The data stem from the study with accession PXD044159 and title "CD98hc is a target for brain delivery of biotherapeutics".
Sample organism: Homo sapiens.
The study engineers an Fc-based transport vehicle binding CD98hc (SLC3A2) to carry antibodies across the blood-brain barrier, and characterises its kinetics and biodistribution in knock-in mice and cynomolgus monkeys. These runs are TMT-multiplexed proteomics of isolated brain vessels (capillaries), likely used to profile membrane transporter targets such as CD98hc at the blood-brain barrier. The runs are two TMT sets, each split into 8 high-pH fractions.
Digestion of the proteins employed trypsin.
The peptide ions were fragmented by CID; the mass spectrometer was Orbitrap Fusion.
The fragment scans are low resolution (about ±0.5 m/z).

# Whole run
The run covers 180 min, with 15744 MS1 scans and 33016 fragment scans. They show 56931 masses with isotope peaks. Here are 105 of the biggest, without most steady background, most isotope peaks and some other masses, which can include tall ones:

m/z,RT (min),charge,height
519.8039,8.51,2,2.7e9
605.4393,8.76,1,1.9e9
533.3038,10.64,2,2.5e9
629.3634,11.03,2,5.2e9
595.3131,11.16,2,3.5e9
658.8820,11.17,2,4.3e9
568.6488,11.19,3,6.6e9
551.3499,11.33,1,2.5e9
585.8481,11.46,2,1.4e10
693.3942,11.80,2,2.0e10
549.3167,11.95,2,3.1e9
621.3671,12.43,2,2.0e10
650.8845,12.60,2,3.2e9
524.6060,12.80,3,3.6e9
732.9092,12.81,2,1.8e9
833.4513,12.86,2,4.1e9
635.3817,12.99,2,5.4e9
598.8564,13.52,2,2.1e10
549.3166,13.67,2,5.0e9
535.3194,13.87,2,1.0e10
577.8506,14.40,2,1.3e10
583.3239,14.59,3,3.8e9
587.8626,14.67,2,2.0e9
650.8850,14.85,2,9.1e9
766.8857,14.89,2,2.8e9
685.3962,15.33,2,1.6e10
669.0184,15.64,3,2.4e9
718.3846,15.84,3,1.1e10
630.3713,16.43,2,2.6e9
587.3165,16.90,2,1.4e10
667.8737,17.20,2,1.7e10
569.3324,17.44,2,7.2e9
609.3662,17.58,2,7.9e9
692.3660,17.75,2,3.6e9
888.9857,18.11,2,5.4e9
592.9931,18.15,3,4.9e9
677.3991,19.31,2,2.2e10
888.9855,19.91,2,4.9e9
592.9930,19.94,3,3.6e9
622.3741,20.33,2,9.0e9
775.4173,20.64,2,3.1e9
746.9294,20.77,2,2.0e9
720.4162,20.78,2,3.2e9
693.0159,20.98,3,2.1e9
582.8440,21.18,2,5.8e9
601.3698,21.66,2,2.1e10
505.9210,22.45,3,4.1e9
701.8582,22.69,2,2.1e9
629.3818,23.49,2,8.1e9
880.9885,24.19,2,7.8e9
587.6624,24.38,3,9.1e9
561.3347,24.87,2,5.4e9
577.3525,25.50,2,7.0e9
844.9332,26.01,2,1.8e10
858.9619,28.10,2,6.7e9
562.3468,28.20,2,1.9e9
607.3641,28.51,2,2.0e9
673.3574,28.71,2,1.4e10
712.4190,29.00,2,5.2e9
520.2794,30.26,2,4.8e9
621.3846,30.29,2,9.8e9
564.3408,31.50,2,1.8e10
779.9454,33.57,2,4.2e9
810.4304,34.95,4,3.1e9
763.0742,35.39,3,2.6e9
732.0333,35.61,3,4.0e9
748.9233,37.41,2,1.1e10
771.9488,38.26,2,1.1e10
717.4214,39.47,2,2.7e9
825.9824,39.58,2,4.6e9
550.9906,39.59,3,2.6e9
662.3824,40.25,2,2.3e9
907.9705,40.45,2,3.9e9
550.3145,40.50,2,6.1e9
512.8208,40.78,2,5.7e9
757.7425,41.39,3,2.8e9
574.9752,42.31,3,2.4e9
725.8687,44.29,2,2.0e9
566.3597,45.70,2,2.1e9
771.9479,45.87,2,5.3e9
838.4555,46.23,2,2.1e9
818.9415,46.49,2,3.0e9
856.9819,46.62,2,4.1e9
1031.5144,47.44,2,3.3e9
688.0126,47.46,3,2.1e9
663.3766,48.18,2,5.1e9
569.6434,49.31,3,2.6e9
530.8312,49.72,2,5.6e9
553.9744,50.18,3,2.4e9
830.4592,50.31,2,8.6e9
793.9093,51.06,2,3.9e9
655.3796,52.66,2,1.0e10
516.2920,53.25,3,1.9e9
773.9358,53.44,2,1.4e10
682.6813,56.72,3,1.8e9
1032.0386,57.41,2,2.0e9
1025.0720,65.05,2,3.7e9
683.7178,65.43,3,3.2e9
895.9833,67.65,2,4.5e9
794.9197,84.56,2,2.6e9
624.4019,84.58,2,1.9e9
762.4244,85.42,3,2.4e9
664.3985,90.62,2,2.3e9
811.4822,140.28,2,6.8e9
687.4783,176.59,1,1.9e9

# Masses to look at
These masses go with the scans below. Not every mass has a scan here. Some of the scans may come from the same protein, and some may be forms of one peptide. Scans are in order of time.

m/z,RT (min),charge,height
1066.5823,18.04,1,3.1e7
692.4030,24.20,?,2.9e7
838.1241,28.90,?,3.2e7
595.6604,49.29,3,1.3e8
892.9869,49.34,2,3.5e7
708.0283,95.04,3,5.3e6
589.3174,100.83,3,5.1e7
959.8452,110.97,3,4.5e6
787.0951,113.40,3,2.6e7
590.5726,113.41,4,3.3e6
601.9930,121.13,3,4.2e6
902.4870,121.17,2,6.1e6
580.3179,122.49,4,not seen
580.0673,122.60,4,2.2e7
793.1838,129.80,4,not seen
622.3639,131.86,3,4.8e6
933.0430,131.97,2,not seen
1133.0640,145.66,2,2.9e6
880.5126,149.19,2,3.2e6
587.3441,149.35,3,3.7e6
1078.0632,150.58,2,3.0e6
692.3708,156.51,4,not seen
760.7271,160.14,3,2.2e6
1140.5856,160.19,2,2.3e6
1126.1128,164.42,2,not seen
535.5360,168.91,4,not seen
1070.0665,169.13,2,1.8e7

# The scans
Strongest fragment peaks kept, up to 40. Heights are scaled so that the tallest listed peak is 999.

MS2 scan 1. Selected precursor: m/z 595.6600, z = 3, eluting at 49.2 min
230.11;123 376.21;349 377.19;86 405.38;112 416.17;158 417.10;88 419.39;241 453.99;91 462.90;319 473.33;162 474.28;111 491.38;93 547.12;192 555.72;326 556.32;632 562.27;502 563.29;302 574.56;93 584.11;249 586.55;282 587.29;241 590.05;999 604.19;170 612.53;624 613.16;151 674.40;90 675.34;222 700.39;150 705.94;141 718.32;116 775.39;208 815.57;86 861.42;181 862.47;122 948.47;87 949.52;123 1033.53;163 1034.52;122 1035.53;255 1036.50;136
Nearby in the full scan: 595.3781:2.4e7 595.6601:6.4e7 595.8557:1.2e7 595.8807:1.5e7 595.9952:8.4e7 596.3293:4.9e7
Rank 1: (+229.16)-LNENHSGELWK(+229.16)
Estimated confidence: firm
Protein: Scaffold protein ILK (ILK, Q13418)
Annotated peaks: 376.21 y1, 377.19 y1 isotope, 419.39 b5(2+), 462.90 b6(2+), 491.38 b7(2+), 555.72 b8(2+), 562.27 y2, 612.53 b9(2+), 675.34 y3, 700.39 b4, 861.42 y5, 862.47 y5 isotope, 948.47 y6

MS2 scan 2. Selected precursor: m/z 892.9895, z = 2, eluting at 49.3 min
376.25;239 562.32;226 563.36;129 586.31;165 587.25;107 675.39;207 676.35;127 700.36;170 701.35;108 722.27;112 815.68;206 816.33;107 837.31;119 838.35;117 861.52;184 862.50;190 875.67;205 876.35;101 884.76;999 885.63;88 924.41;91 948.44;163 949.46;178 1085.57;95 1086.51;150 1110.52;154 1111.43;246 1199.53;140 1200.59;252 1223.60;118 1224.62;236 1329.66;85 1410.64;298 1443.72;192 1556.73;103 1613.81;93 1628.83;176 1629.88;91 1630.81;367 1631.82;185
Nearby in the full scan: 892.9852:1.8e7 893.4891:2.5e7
Same neutral mass as scan 1, at another charge and at about the same time. Shared peaks include scan 1's b4, y1, y2, y3, y5 and y6.
Rank 1: (+229.16)-LNENHSGELWK(+229.16)
Estimated confidence: firm
Protein: Scaffold protein ILK (ILK, Q13418)
Annotated peaks: 376.25 y1, 562.32 y2, 586.31 b3, 675.39 y3, 700.36 b4, 837.31 b5, 861.52 y5, 884.76 precursor-NH3(2+), 924.41 b6, 948.44 y6, 1085.57 y7, 1110.52 b8, 1199.53 y8, 1223.60 b9

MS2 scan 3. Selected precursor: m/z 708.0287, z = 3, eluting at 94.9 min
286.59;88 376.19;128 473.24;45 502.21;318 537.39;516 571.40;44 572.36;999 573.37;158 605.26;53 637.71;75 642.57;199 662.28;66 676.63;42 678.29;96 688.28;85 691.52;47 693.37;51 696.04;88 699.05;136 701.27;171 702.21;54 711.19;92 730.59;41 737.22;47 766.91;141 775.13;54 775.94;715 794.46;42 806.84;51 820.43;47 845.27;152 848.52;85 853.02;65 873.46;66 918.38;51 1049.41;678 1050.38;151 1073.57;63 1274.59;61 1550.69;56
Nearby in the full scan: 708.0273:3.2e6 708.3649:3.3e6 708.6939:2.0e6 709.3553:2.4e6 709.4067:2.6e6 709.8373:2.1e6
Rank 1: (+229.16)-GAC(+57.02)STPDMPQFEPVK(+229.16)
Estimated confidence: firm
Protein: Band 4.1-like protein 1 (EPB41L1, Q9H4G0)
Annotated peaks: 286.59 y3(2+), 376.19 y1, 537.39 y7(2+), 572.36 y3, 573.37 y3 isotope, 605.26 b4, 637.71 b10(2+), 678.29 a5, 688.28 b5-H2O, 701.27 y4, 702.21 y4 isotope, 711.19 b11(2+), 766.91 b12-H2O(2+), 775.94 b12(2+), 848.52 y5, 1049.41 b8, 1050.38 b8 isotope, 1073.57 y7, 1274.59 b10, 1550.69 b12

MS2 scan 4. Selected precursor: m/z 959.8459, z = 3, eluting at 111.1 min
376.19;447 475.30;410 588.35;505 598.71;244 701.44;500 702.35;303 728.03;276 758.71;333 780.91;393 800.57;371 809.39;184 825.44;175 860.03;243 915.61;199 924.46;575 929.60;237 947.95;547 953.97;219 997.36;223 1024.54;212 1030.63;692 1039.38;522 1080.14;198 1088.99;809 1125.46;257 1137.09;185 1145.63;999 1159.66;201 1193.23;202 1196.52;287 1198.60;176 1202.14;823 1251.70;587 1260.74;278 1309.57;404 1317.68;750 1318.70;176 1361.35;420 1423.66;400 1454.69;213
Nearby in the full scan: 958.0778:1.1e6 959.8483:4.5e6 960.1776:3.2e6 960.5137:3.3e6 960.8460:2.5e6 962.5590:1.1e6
Rank 1: (+229.16)-SC(+57.02)SNFTAQALNHGTETEVLLVK(+229.16)
Estimated confidence: firm
Protein: Tripartite motif-containing protein 2 (TRIM2, Q9C040)
Annotated peaks: 376.19 y1, 475.30 y2, 588.35 y3, 598.71 b9(2+), 701.44 y4, 728.03 y11(2+), 780.91 b12(2+), 800.57 y5, 809.39 b13(2+), 825.44 b5, 860.03 b14(2+), 915.61 b15-H2O(2+), 924.46 b15(2+), 929.60 y6, 953.97 precursor-H2O(3+), 997.36 b7, 1030.63 y7, 1039.38 b17(2+), 1080.14 b18-H2O(2+), 1088.99 b18(2+), 1125.46 b8, 1145.63 b19(2+), 1159.66 y8, 1193.23 b20-H2O(2+), 1196.52 b9, 1202.14 b20(2+), 1251.70 b21(2+), 1260.74 y9, 1309.57 b10, 1317.68 y10, 1318.70 y10 isotope, 1423.66 b11, 1454.69 y11

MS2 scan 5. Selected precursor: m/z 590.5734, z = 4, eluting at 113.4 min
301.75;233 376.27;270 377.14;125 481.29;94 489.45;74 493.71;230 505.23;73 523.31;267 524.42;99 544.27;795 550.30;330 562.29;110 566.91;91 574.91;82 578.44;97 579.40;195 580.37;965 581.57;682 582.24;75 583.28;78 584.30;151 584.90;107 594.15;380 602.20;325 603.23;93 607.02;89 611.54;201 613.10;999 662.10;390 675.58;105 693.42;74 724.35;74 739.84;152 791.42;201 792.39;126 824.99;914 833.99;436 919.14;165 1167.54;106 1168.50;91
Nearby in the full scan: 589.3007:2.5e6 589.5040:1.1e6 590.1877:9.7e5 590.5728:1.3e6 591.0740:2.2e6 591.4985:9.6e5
Rank 1: (+229.16)-IRPGEYEQFESTIGFK(+229.16)
Estimated confidence: good
Protein: Band 4.1-like protein 1 (EPB41L1, Q9H4G0)
Annotated peaks: 376.27 y1, 481.29 b2-H2O, 505.23 y2-H2O, 523.31 y2, 524.42 y2 isotope, 562.29 y3-H2O, 578.44 b3-H2O, 579.40 y8(2+) or b3-NH3, 580.37 y3, 602.20 b8(2+), 675.58 b9(2+), 693.42 y4, 739.84 b10(2+), 824.99 b12-H2O(2+), 833.99 b12(2+), 919.14 b14(2+)

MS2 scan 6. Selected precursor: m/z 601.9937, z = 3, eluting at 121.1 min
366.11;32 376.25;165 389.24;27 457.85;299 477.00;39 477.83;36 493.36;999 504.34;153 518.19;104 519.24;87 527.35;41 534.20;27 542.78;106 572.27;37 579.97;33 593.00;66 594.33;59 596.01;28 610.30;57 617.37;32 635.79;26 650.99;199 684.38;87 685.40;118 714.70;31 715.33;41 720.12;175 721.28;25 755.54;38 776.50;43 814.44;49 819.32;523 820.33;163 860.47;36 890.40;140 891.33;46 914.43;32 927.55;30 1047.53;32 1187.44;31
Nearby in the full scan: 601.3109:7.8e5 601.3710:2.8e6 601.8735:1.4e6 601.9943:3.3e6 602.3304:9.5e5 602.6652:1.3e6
Rank 1: MYAPAWVAPEALQK(+229.16)
Estimated confidence: firm
Protein: Scaffold protein ILK (ILK, Q13418)
Annotated peaks: 366.11 b3, 376.25 y1, 457.85 y6(2+), 493.36 y7(2+), 504.34 y2, 534.20 b5, 542.78 y8(2+), 594.33 b11(2+), 596.01 precursor-H2O(3+), 617.37 y3, 635.79 y9(2+), 650.99 b12(2+), 720.12 y11(2+), 755.54 y12(2+), 819.32 b7, 820.33 b7 isotope, 890.40 b8, 891.33 b8 isotope, 914.43 y6, 1187.44 b11

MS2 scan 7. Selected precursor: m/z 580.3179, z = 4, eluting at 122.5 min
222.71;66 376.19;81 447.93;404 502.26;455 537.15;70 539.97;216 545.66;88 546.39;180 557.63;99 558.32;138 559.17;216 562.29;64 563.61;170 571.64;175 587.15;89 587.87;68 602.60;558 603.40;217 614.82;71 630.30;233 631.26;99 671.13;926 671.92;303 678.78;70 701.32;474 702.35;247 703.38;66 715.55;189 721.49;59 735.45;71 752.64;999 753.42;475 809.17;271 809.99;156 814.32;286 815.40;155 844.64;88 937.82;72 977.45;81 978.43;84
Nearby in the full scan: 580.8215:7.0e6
Rank 1: (+229.16)-EAEAAIYHLQLFEELRR via the M+1 peak
Estimated confidence: fair
Lower-ranked matches: (+229.16)-EAEAAIYHLQ(+0.98)LFEELRR - speculative
Protein: Pyruvate kinase PKM (PKM, P14618)
Annotated peaks (first sequence): 222.71 y3(2+), 447.93 y10(3+), 502.26 y11(3+), 539.97 y12(3+), 545.66 y8(2+), 559.17 b3, 563.61 y13(3+), 587.15 y14(3+), 602.60 y9(2+), 614.82 b9(2+), 630.30 b4, 631.26 b4 isotope, 671.13 y10(2+), 678.78 b10(2+), 701.32 b5, 702.35 y5, 703.38 y5 isotope, 752.64 y11(2+), 809.17 y12(2+), 814.32 b6, 815.40 b6 isotope, 844.64 y13(2+), 977.45 b7

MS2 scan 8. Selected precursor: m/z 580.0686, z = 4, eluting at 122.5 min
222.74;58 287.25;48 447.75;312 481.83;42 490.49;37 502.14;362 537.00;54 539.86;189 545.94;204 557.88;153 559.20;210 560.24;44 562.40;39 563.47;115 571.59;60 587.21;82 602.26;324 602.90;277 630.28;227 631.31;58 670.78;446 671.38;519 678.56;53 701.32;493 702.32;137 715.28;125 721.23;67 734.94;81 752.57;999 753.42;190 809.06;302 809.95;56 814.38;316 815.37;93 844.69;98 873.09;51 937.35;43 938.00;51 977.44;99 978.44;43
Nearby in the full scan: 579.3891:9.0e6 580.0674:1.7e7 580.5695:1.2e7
Rank 1: (+229.16)-EAEAAIYHLQLFEELRR
Estimated confidence: firm
Protein: Pyruvate kinase PKM (PKM, P14618)
Annotated peaks: 222.74 y3(2+), 287.25 y4(2+), 447.75 y10(3+), 481.83 y7(2+), 502.14 y11(3+), 539.86 y12(3+), 545.94 y8(2+), 557.88 b8(2+), 559.20 b3, 560.24 b3 isotope, 563.47 y13(3+), 587.21 y14(3+), 602.26 y9(2+), 630.28 b4, 631.31 b4 isotope, 670.78 y10(2+), 678.56 b10(2+), 701.32 b5, 702.32 y5, 715.28 b16(3+), 734.94 b11(2+), 752.57 y11(2+), 809.06 y12(2+), 814.38 b6, 815.37 b6 isotope, 844.69 y13(2+), 873.09 b13(2+), 937.35 b14(2+), 977.44 b7, 978.44 b7 isotope

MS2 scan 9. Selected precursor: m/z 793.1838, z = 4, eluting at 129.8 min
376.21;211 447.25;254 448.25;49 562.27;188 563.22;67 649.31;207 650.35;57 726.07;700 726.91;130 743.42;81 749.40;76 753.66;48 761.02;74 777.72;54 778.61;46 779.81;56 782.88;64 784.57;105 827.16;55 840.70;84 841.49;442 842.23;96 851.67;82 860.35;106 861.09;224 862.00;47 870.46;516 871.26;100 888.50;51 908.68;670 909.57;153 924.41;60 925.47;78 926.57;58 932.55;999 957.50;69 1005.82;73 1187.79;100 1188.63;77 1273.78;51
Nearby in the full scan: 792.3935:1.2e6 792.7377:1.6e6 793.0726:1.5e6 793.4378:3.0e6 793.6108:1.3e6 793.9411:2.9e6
Rank 1: SSHLPTEVIEK(+229.16)PPAVPVSFEFSDAK(+229.16)
Estimated confidence: good
Protein: Microtubule-associated protein 1B (MAP1B, P46821)
Annotated peaks: 376.21 y1, 447.25 y2, 448.25 y2 isotope, 562.27 y3, 563.22 y3 isotope, 649.31 y4, 650.35 y4 isotope, 726.07 b11(2+), 841.49 b21(3+), 860.35 y14(2+), 870.46 b22(3+), 925.47 y6, 926.57 y6 isotope, 932.55 b24(3+), 1187.79 b20(2+)

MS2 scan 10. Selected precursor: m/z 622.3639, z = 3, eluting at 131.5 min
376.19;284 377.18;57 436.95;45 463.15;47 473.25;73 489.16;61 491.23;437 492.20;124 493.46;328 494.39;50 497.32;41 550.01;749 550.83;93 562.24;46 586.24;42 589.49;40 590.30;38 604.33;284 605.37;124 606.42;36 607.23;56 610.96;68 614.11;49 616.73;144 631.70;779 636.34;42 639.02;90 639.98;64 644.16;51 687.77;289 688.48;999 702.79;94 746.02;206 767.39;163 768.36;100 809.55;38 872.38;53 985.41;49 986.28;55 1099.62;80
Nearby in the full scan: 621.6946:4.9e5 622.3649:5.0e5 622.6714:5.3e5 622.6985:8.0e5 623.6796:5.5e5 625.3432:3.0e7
Rank 1: (+229.16)-EAATNGVLLYLDK(+229.16)
Estimated confidence: firm
Protein: Cerebellin-4 (CBLN4, Q9NTU7)
Annotated peaks: 376.19 y1, 377.18 y1 isotope, 436.95 b7(2+), 491.23 y2, 492.20 y2 isotope, 493.46 b8(2+), 497.32 y6(2+), 550.01 b9(2+), 586.24 y3-H2O, 604.33 y3, 605.37 y3 isotope, 616.73 precursor-H2O(3+), 631.70 b10(2+), 687.77 b11(2+), 767.39 y4, 768.36 y4 isotope, 872.38 b7, 985.41 b8

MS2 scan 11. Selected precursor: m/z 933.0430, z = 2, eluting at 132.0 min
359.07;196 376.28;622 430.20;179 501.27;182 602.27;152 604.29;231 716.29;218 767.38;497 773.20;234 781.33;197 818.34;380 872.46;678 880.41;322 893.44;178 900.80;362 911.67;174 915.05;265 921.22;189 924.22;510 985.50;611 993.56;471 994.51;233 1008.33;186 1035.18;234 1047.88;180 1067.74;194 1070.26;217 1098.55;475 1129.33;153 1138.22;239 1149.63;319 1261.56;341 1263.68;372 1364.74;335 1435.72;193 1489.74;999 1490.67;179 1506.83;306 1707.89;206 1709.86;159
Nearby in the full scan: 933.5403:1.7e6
Same neutral mass as scan 10, in a different charge state and at about the same time. Recurring here: that scan's b7, b8, y1, y3 and y4.
Rank 1: (+229.16)-EAATNGVLLYLDK(+229.16)
Estimated confidence: firm
Protein: Cerebellin-4 (CBLN4, Q9NTU7)
Annotated peaks: 359.07 b1, 376.28 y1, 430.20 b2, 501.27 b3, 602.27 b4, 604.29 y3, 716.29 b5, 767.38 y4, 773.20 b6, 872.46 b7, 880.41 y5, 924.22 precursor-H2O(2+), 985.50 b8, 993.56 y6, 994.51 y6 isotope, 1098.55 b9, 1149.63 y8, 1261.56 b10, 1263.68 y9, 1364.74 y10, 1435.72 y11, 1489.74 b12, 1490.67 b12 isotope, 1506.83 y12

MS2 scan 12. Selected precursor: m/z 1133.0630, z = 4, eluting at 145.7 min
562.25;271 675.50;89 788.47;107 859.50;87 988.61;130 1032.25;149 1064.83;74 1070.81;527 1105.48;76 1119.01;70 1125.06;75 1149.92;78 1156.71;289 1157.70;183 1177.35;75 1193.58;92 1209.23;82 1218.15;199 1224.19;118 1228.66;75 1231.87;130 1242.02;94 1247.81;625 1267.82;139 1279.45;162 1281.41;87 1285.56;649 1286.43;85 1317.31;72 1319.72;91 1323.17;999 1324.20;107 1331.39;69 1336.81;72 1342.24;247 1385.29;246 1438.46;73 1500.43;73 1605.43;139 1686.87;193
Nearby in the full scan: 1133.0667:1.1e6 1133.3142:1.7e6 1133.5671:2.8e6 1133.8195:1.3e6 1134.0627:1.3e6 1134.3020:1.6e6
Rank 1: (+229.16)-LGGLVQPHDGQC(+57.02)HLNEANEYTASNQMDYPSLALLGEK(+229.16) via the M+1 peak
Estimated confidence: good
Protein: Integrin beta-5 (ITGB5, P18084)
Annotated peaks: 562.25 y3, 675.50 y4, 788.47 y5, 859.50 y6, 988.61 b25(3+), 1032.25 b26(3+), 1070.81 b27(3+), 1125.06 b28(3+), 1149.92 b19(2+), 1156.71 y9, 1157.70 y9 isotope, 1224.19 b31(3+), 1231.87 b20(2+), 1247.81 b32(3+), 1285.56 b33(3+), 1319.72 y10, 1323.17 b34(3+), 1342.24 b35(3+), 1385.29 y23-H2O(2+) or b36(3+), 1605.43 b27(2+), 1686.87 b28(2+)

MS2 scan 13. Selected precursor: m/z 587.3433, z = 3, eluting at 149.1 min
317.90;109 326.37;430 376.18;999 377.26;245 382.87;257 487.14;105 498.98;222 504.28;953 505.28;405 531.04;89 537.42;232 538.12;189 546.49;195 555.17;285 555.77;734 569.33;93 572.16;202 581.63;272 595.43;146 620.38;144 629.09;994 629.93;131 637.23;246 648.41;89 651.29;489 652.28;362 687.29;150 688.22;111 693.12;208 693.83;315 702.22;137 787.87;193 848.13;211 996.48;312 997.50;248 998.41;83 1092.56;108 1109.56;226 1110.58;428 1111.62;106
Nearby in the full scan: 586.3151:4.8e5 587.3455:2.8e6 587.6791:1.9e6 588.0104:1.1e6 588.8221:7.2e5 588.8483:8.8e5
Rank 1: SVGNTIDPVILFQK(+229.16)
Estimated confidence: firm
Protein: Microtubule-associated protein 1B (MAP1B, P46821)
Annotated peaks: 326.37 y3(2+), 376.18 y1, 377.26 y1 isotope, 382.87 y4(2+), 498.98 b10(2+), 504.28 y2, 505.28 y2 isotope, 537.42 y7(2+), 546.49 b11-H2O(2+), 555.77 b11(2+), 572.16 b6, 581.63 precursor-H2O(3+), 629.09 b12(2+), 651.29 y3 or y9(2+), 687.29 b7, 693.12 b13(2+) or y10-H2O(2+), 702.22 y10(2+), 787.87 y12(2+), 996.48 b10, 997.50 b10 isotope, 1092.56 b11-NH3, 1109.56 b11

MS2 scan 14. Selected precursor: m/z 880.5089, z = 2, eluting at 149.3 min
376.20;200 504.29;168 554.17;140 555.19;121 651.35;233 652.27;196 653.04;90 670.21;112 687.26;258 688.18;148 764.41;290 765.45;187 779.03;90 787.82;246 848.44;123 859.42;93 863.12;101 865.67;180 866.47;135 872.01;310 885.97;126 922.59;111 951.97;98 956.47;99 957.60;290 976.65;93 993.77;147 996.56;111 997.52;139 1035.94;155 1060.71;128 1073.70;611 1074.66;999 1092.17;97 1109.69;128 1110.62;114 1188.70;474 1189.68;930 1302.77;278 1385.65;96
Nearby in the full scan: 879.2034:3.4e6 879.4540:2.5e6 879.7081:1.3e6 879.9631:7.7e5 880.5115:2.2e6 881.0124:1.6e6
Same neutral mass as scan 13, in a different charge state and at about the same time. Shared peaks include that scan's b7, b10, b11, y1 and y2.
Rank 1: SVGNTIDPVILFQK(+229.16)
Estimated confidence: firm
Protein: Microtubule-associated protein 1B (MAP1B, P46821)
Annotated peaks: 376.20 y1, 504.29 y2, 554.17 b6-H2O, 651.35 y3, 670.21 b7-NH3, 687.26 b7, 688.18 b7 isotope, 764.41 y4, 765.45 y4 isotope, 859.42 y5-H2O, 976.65 y6, 996.56 b10, 1073.70 y7, 1109.69 b11, 1110.62 b11 isotope, 1188.70 y8

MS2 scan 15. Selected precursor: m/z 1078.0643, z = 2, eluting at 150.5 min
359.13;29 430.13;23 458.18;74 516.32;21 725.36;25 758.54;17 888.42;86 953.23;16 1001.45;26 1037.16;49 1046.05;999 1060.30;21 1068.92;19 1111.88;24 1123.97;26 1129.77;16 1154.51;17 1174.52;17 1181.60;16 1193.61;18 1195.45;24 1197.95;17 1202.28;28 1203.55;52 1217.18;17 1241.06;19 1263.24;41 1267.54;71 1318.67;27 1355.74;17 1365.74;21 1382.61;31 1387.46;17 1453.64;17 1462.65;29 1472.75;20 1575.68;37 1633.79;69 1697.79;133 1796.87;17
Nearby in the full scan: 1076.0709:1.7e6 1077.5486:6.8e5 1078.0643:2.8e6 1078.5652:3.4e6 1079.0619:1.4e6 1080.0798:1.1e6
Rank 1: (+229.16)-EVPFADLSNMEIGM(+15.99)K(+229.16)
Estimated confidence: firm
Protein: Scaffold protein ILK (ILK, Q13418)
Annotated peaks: 430.13 a2, 458.18 b2, 888.42 b6, 1001.45 b7, 1267.54 y9, 1382.61 y10, 1462.65 b11, 1575.68 b12, 1697.79 y13

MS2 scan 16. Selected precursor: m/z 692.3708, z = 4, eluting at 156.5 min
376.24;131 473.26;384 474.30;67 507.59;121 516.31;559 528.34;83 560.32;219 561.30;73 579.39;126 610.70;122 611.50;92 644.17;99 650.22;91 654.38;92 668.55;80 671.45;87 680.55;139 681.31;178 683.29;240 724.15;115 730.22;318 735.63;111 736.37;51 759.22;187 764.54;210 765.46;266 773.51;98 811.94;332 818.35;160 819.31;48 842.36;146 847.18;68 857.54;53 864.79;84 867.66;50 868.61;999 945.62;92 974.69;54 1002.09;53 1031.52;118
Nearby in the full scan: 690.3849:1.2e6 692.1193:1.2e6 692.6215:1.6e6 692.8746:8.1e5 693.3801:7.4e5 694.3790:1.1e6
Rank 1: (+229.16)-VDSILLTHIGDDNLPGINSM(+15.99)LQR
Estimated confidence: good
Protein: Microtubule-associated protein 1B (MAP1B, P46821)
Annotated peaks: 516.31 y9(2+), 644.17 b4, 650.22 y5, 764.54 y6 or y14-H2O(2+), 773.51 y14(2+), 811.94 b13(2+), 868.61 b14(2+), 945.62 b16(2+), 1002.09 b17(2+), 1031.52 y9

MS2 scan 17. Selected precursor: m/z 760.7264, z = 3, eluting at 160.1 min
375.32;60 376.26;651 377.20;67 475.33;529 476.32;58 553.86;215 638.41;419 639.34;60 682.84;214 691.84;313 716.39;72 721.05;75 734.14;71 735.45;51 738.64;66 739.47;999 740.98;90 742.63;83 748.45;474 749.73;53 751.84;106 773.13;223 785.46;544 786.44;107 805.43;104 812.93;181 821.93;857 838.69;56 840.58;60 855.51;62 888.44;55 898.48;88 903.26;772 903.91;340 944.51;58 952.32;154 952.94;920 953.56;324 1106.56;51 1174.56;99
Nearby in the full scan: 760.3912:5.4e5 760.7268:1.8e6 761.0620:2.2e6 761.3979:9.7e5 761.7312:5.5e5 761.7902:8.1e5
Rank 1: (+229.16)-DVFDC(+57.02)TAENTLFYVK(+229.16)
Estimated confidence: good
Protein: P2Y purinoceptor 12 (P2RY12, Q9H244)
Annotated peaks: 376.26 y1, 377.20 y1 isotope, 475.33 y2, 476.32 y2 isotope, 638.41 y3, 639.34 y3 isotope, 682.84 b10-H2O(2+), 691.84 b10(2+), 739.47 b11-H2O(2+), 748.45 b11(2+), 785.46 y4, 786.44 y4 isotope, 812.93 b12-H2O(2+), 821.93 b12(2+), 898.48 y5, 903.26 b13(2+), 952.94 b14(2+)

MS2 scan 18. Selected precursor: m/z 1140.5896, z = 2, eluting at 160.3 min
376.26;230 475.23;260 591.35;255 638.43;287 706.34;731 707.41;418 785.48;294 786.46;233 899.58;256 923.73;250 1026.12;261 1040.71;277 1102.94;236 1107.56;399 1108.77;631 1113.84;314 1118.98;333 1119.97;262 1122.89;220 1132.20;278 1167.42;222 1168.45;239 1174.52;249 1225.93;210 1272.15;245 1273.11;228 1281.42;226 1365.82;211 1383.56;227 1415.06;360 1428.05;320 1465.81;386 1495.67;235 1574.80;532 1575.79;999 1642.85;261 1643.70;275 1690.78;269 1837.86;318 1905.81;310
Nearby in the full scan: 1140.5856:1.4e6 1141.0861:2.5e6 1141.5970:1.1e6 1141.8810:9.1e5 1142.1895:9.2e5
Same neutral mass as scan 17, at another charge and at about the same time. The peaks in common include scan 17's y1, y2, y3 and y4.
Rank 1: (+229.16)-DVFDC(+57.02)TAENTLFYVK(+229.16)
Estimated confidence: firm
Protein: P2Y purinoceptor 12 (P2RY12, Q9H244)
Annotated peaks: 376.26 y1, 475.23 y2, 591.35 b3, 638.43 y3, 706.34 b4, 707.41 b4 isotope, 785.48 y4, 1113.84 y7, 1167.42 b8, 1495.67 b11, 1574.80 y11, 1642.85 b12, 1643.70 b12 isotope

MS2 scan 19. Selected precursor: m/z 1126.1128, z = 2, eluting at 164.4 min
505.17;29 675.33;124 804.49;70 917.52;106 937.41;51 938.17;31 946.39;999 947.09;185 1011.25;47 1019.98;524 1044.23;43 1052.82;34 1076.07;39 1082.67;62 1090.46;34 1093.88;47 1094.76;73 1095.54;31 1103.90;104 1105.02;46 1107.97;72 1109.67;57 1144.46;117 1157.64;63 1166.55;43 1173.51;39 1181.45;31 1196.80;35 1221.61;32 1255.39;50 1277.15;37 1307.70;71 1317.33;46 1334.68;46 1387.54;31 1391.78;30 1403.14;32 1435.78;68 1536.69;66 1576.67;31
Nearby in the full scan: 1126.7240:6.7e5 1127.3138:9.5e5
Rank 1: VLFPGNSTQYNILEGLEK(+229.16)
Estimated confidence: firm
Protein: Microtubule-associated protein 1B (MAP1B, P46821)
Annotated peaks: 505.17 y2, 675.33 y4, 804.49 y5, 917.52 y6, 946.39 y15(2+), 1019.98 y16(2+), 1090.46 b10-NH3, 1144.46 y8, 1221.61 b11, 1307.70 y9, 1334.68 b12, 1435.78 y10, 1536.69 y11, 1576.67 b14

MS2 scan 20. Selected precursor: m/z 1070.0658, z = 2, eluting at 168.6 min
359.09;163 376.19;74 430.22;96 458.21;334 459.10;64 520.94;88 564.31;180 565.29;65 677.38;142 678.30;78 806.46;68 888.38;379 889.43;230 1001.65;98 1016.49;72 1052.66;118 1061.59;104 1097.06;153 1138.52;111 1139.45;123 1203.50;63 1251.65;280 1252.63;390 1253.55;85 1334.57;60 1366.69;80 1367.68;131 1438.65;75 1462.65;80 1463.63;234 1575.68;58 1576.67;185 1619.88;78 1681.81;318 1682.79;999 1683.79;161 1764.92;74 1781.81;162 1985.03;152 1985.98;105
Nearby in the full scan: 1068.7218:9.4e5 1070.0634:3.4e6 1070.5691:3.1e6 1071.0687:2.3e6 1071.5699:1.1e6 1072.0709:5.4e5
Against scan 15, this peptide measures about 16.00 Da lighter. Shared peaks include that scan's b2, b6, b7, b11 and b12. Shifted by that mass: that scan's y9 to 1251.65, y10 to 1366.69, y13 to 1681.81.
Rank 1: (+229.16)-EVPFADLSNMEIGMK(+229.16)
Estimated confidence: firm
Protein: Scaffold protein ILK (ILK, Q13418)
Annotated peaks: 359.09 b1, 376.19 y1, 430.22 a2, 458.21 b2, 459.10 b2 isotope, 564.31 y3, 565.29 y3 isotope, 677.38 y4, 678.30 y4 isotope, 806.46 y5, 888.38 b6, 889.43 b6 isotope, 1001.65 b7, 1138.52 y8, 1251.65 y9, 1366.69 y10, 1462.65 b11, 1575.68 b12, 1681.81 y13

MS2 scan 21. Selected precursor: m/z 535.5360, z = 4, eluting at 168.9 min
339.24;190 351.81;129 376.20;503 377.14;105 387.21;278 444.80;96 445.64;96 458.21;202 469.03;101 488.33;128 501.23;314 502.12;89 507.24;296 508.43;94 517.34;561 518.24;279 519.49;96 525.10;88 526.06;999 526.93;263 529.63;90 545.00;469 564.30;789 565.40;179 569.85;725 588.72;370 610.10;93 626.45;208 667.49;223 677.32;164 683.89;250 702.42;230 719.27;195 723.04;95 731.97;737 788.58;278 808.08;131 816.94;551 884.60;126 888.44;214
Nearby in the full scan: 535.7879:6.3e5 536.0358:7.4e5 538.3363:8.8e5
Same neutral mass as scan 20, in a different charge state and at about the same time. Shared peaks include scan 20's b2, b6, y1, y3 and y4.
Rank 1: (+229.16)-EVPFADLSNMEIGMK(+229.16)
Estimated confidence: firm
Protein: Scaffold protein ILK (ILK, Q13418)
Annotated peaks: 339.24 y4(2+), 376.20 y1, 377.14 y1 isotope, 458.21 b2, 501.23 b7(2+), 507.24 y2, 508.43 y2 isotope, 526.06 y7(2+), 545.00 b8(2+), 564.30 y3, 565.40 y3 isotope, 569.85 y8(2+), 626.45 y9(2+), 667.49 b10(2+), 677.32 y4, 683.89 y10(2+), 702.42 b4, 719.27 y11(2+), 723.04 b11-H2O(2+), 731.97 b11(2+), 788.58 b12(2+), 808.08 b13-H2O(2+), 816.94 b13(2+), 888.44 b6

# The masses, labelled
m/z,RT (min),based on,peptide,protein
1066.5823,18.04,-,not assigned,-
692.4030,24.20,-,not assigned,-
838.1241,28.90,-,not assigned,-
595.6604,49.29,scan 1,(+229.16)-LNENHSGELWK(+229.16),ILK
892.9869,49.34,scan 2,(+229.16)-LNENHSGELWK(+229.16),ILK
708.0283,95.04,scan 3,(+229.16)-GAC(+57.02)STPDMPQFEPVK(+229.16),EPB41L1
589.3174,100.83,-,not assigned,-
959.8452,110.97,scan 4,(+229.16)-SC(+57.02)SNFTAQALNHGTETEVLLVK(+229.16),TRIM2
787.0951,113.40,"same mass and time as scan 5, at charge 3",(+229.16)-IRPGEYEQFESTIGFK(+229.16),EPB41L1
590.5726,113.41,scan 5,(+229.16)-IRPGEYEQFESTIGFK(+229.16),EPB41L1
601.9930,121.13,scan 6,MYAPAWVAPEALQK(+229.16),ILK
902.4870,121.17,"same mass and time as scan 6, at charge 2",MYAPAWVAPEALQK(+229.16),ILK
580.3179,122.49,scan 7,(+229.16)-EAEAAIYHLQLFEELRR via the M+1 peak (uncertain),PKM
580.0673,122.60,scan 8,(+229.16)-EAEAAIYHLQLFEELRR,PKM
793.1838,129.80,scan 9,SSHLPTEVIEK(+229.16)PPAVPVSFEFSDAK(+229.16),MAP1B
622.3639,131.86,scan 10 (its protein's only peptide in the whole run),(+229.16)-EAATNGVLLYLDK(+229.16),CBLN4 (rests on one peptide)
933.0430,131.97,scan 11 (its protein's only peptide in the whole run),(+229.16)-EAATNGVLLYLDK(+229.16),CBLN4 (rests on one peptide)
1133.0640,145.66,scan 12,(+229.16)-LGGLVQPHDGQC(+57.02)HLNEANEYTASNQMDYPSLALLGEK(+229.16) via the M+1 peak,ITGB5
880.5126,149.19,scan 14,SVGNTIDPVILFQK(+229.16),MAP1B
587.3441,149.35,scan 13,SVGNTIDPVILFQK(+229.16),MAP1B
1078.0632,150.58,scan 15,(+229.16)-EVPFADLSNMEIGM(+15.99)K(+229.16),ILK
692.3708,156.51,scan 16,(+229.16)-VDSILLTHIGDDNLPGINSM(+15.99)LQR,MAP1B
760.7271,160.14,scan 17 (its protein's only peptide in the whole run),(+229.16)-DVFDC(+57.02)TAENTLFYVK(+229.16),P2RY12 (rests on one peptide)
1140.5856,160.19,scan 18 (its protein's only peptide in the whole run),(+229.16)-DVFDC(+57.02)TAENTLFYVK(+229.16),P2RY12 (rests on one peptide)
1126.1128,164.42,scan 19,VLFPGNSTQYNILEGLEK(+229.16),MAP1B
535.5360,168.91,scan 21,(+229.16)-EVPFADLSNMEIGMK(+229.16),ILK
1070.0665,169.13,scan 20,(+229.16)-EVPFADLSNMEIGMK(+229.16),ILK

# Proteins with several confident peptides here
- Scans 1, 2, 6, 15, 20 and 21: 3 peptides of Scaffold protein ILK (ILK, Q13418). These scans cover residues 199-209, 350-363 and 389-403 of its 452 residues.
- Scans 3 and 5: 2 peptides of Band 4.1-like protein 1 (EPB41L1, Q9H4G0). These scans cover residues 338-353 and 682-696 of its 881 residues.
- Scans 9, 13, 14, 16 and 19: 4 peptides of Microtubule-associated protein 1B (MAP1B, P46821). These scans cover residues 304-326, 401-414, 487-504 and 1345-1369 of its 2468 residues.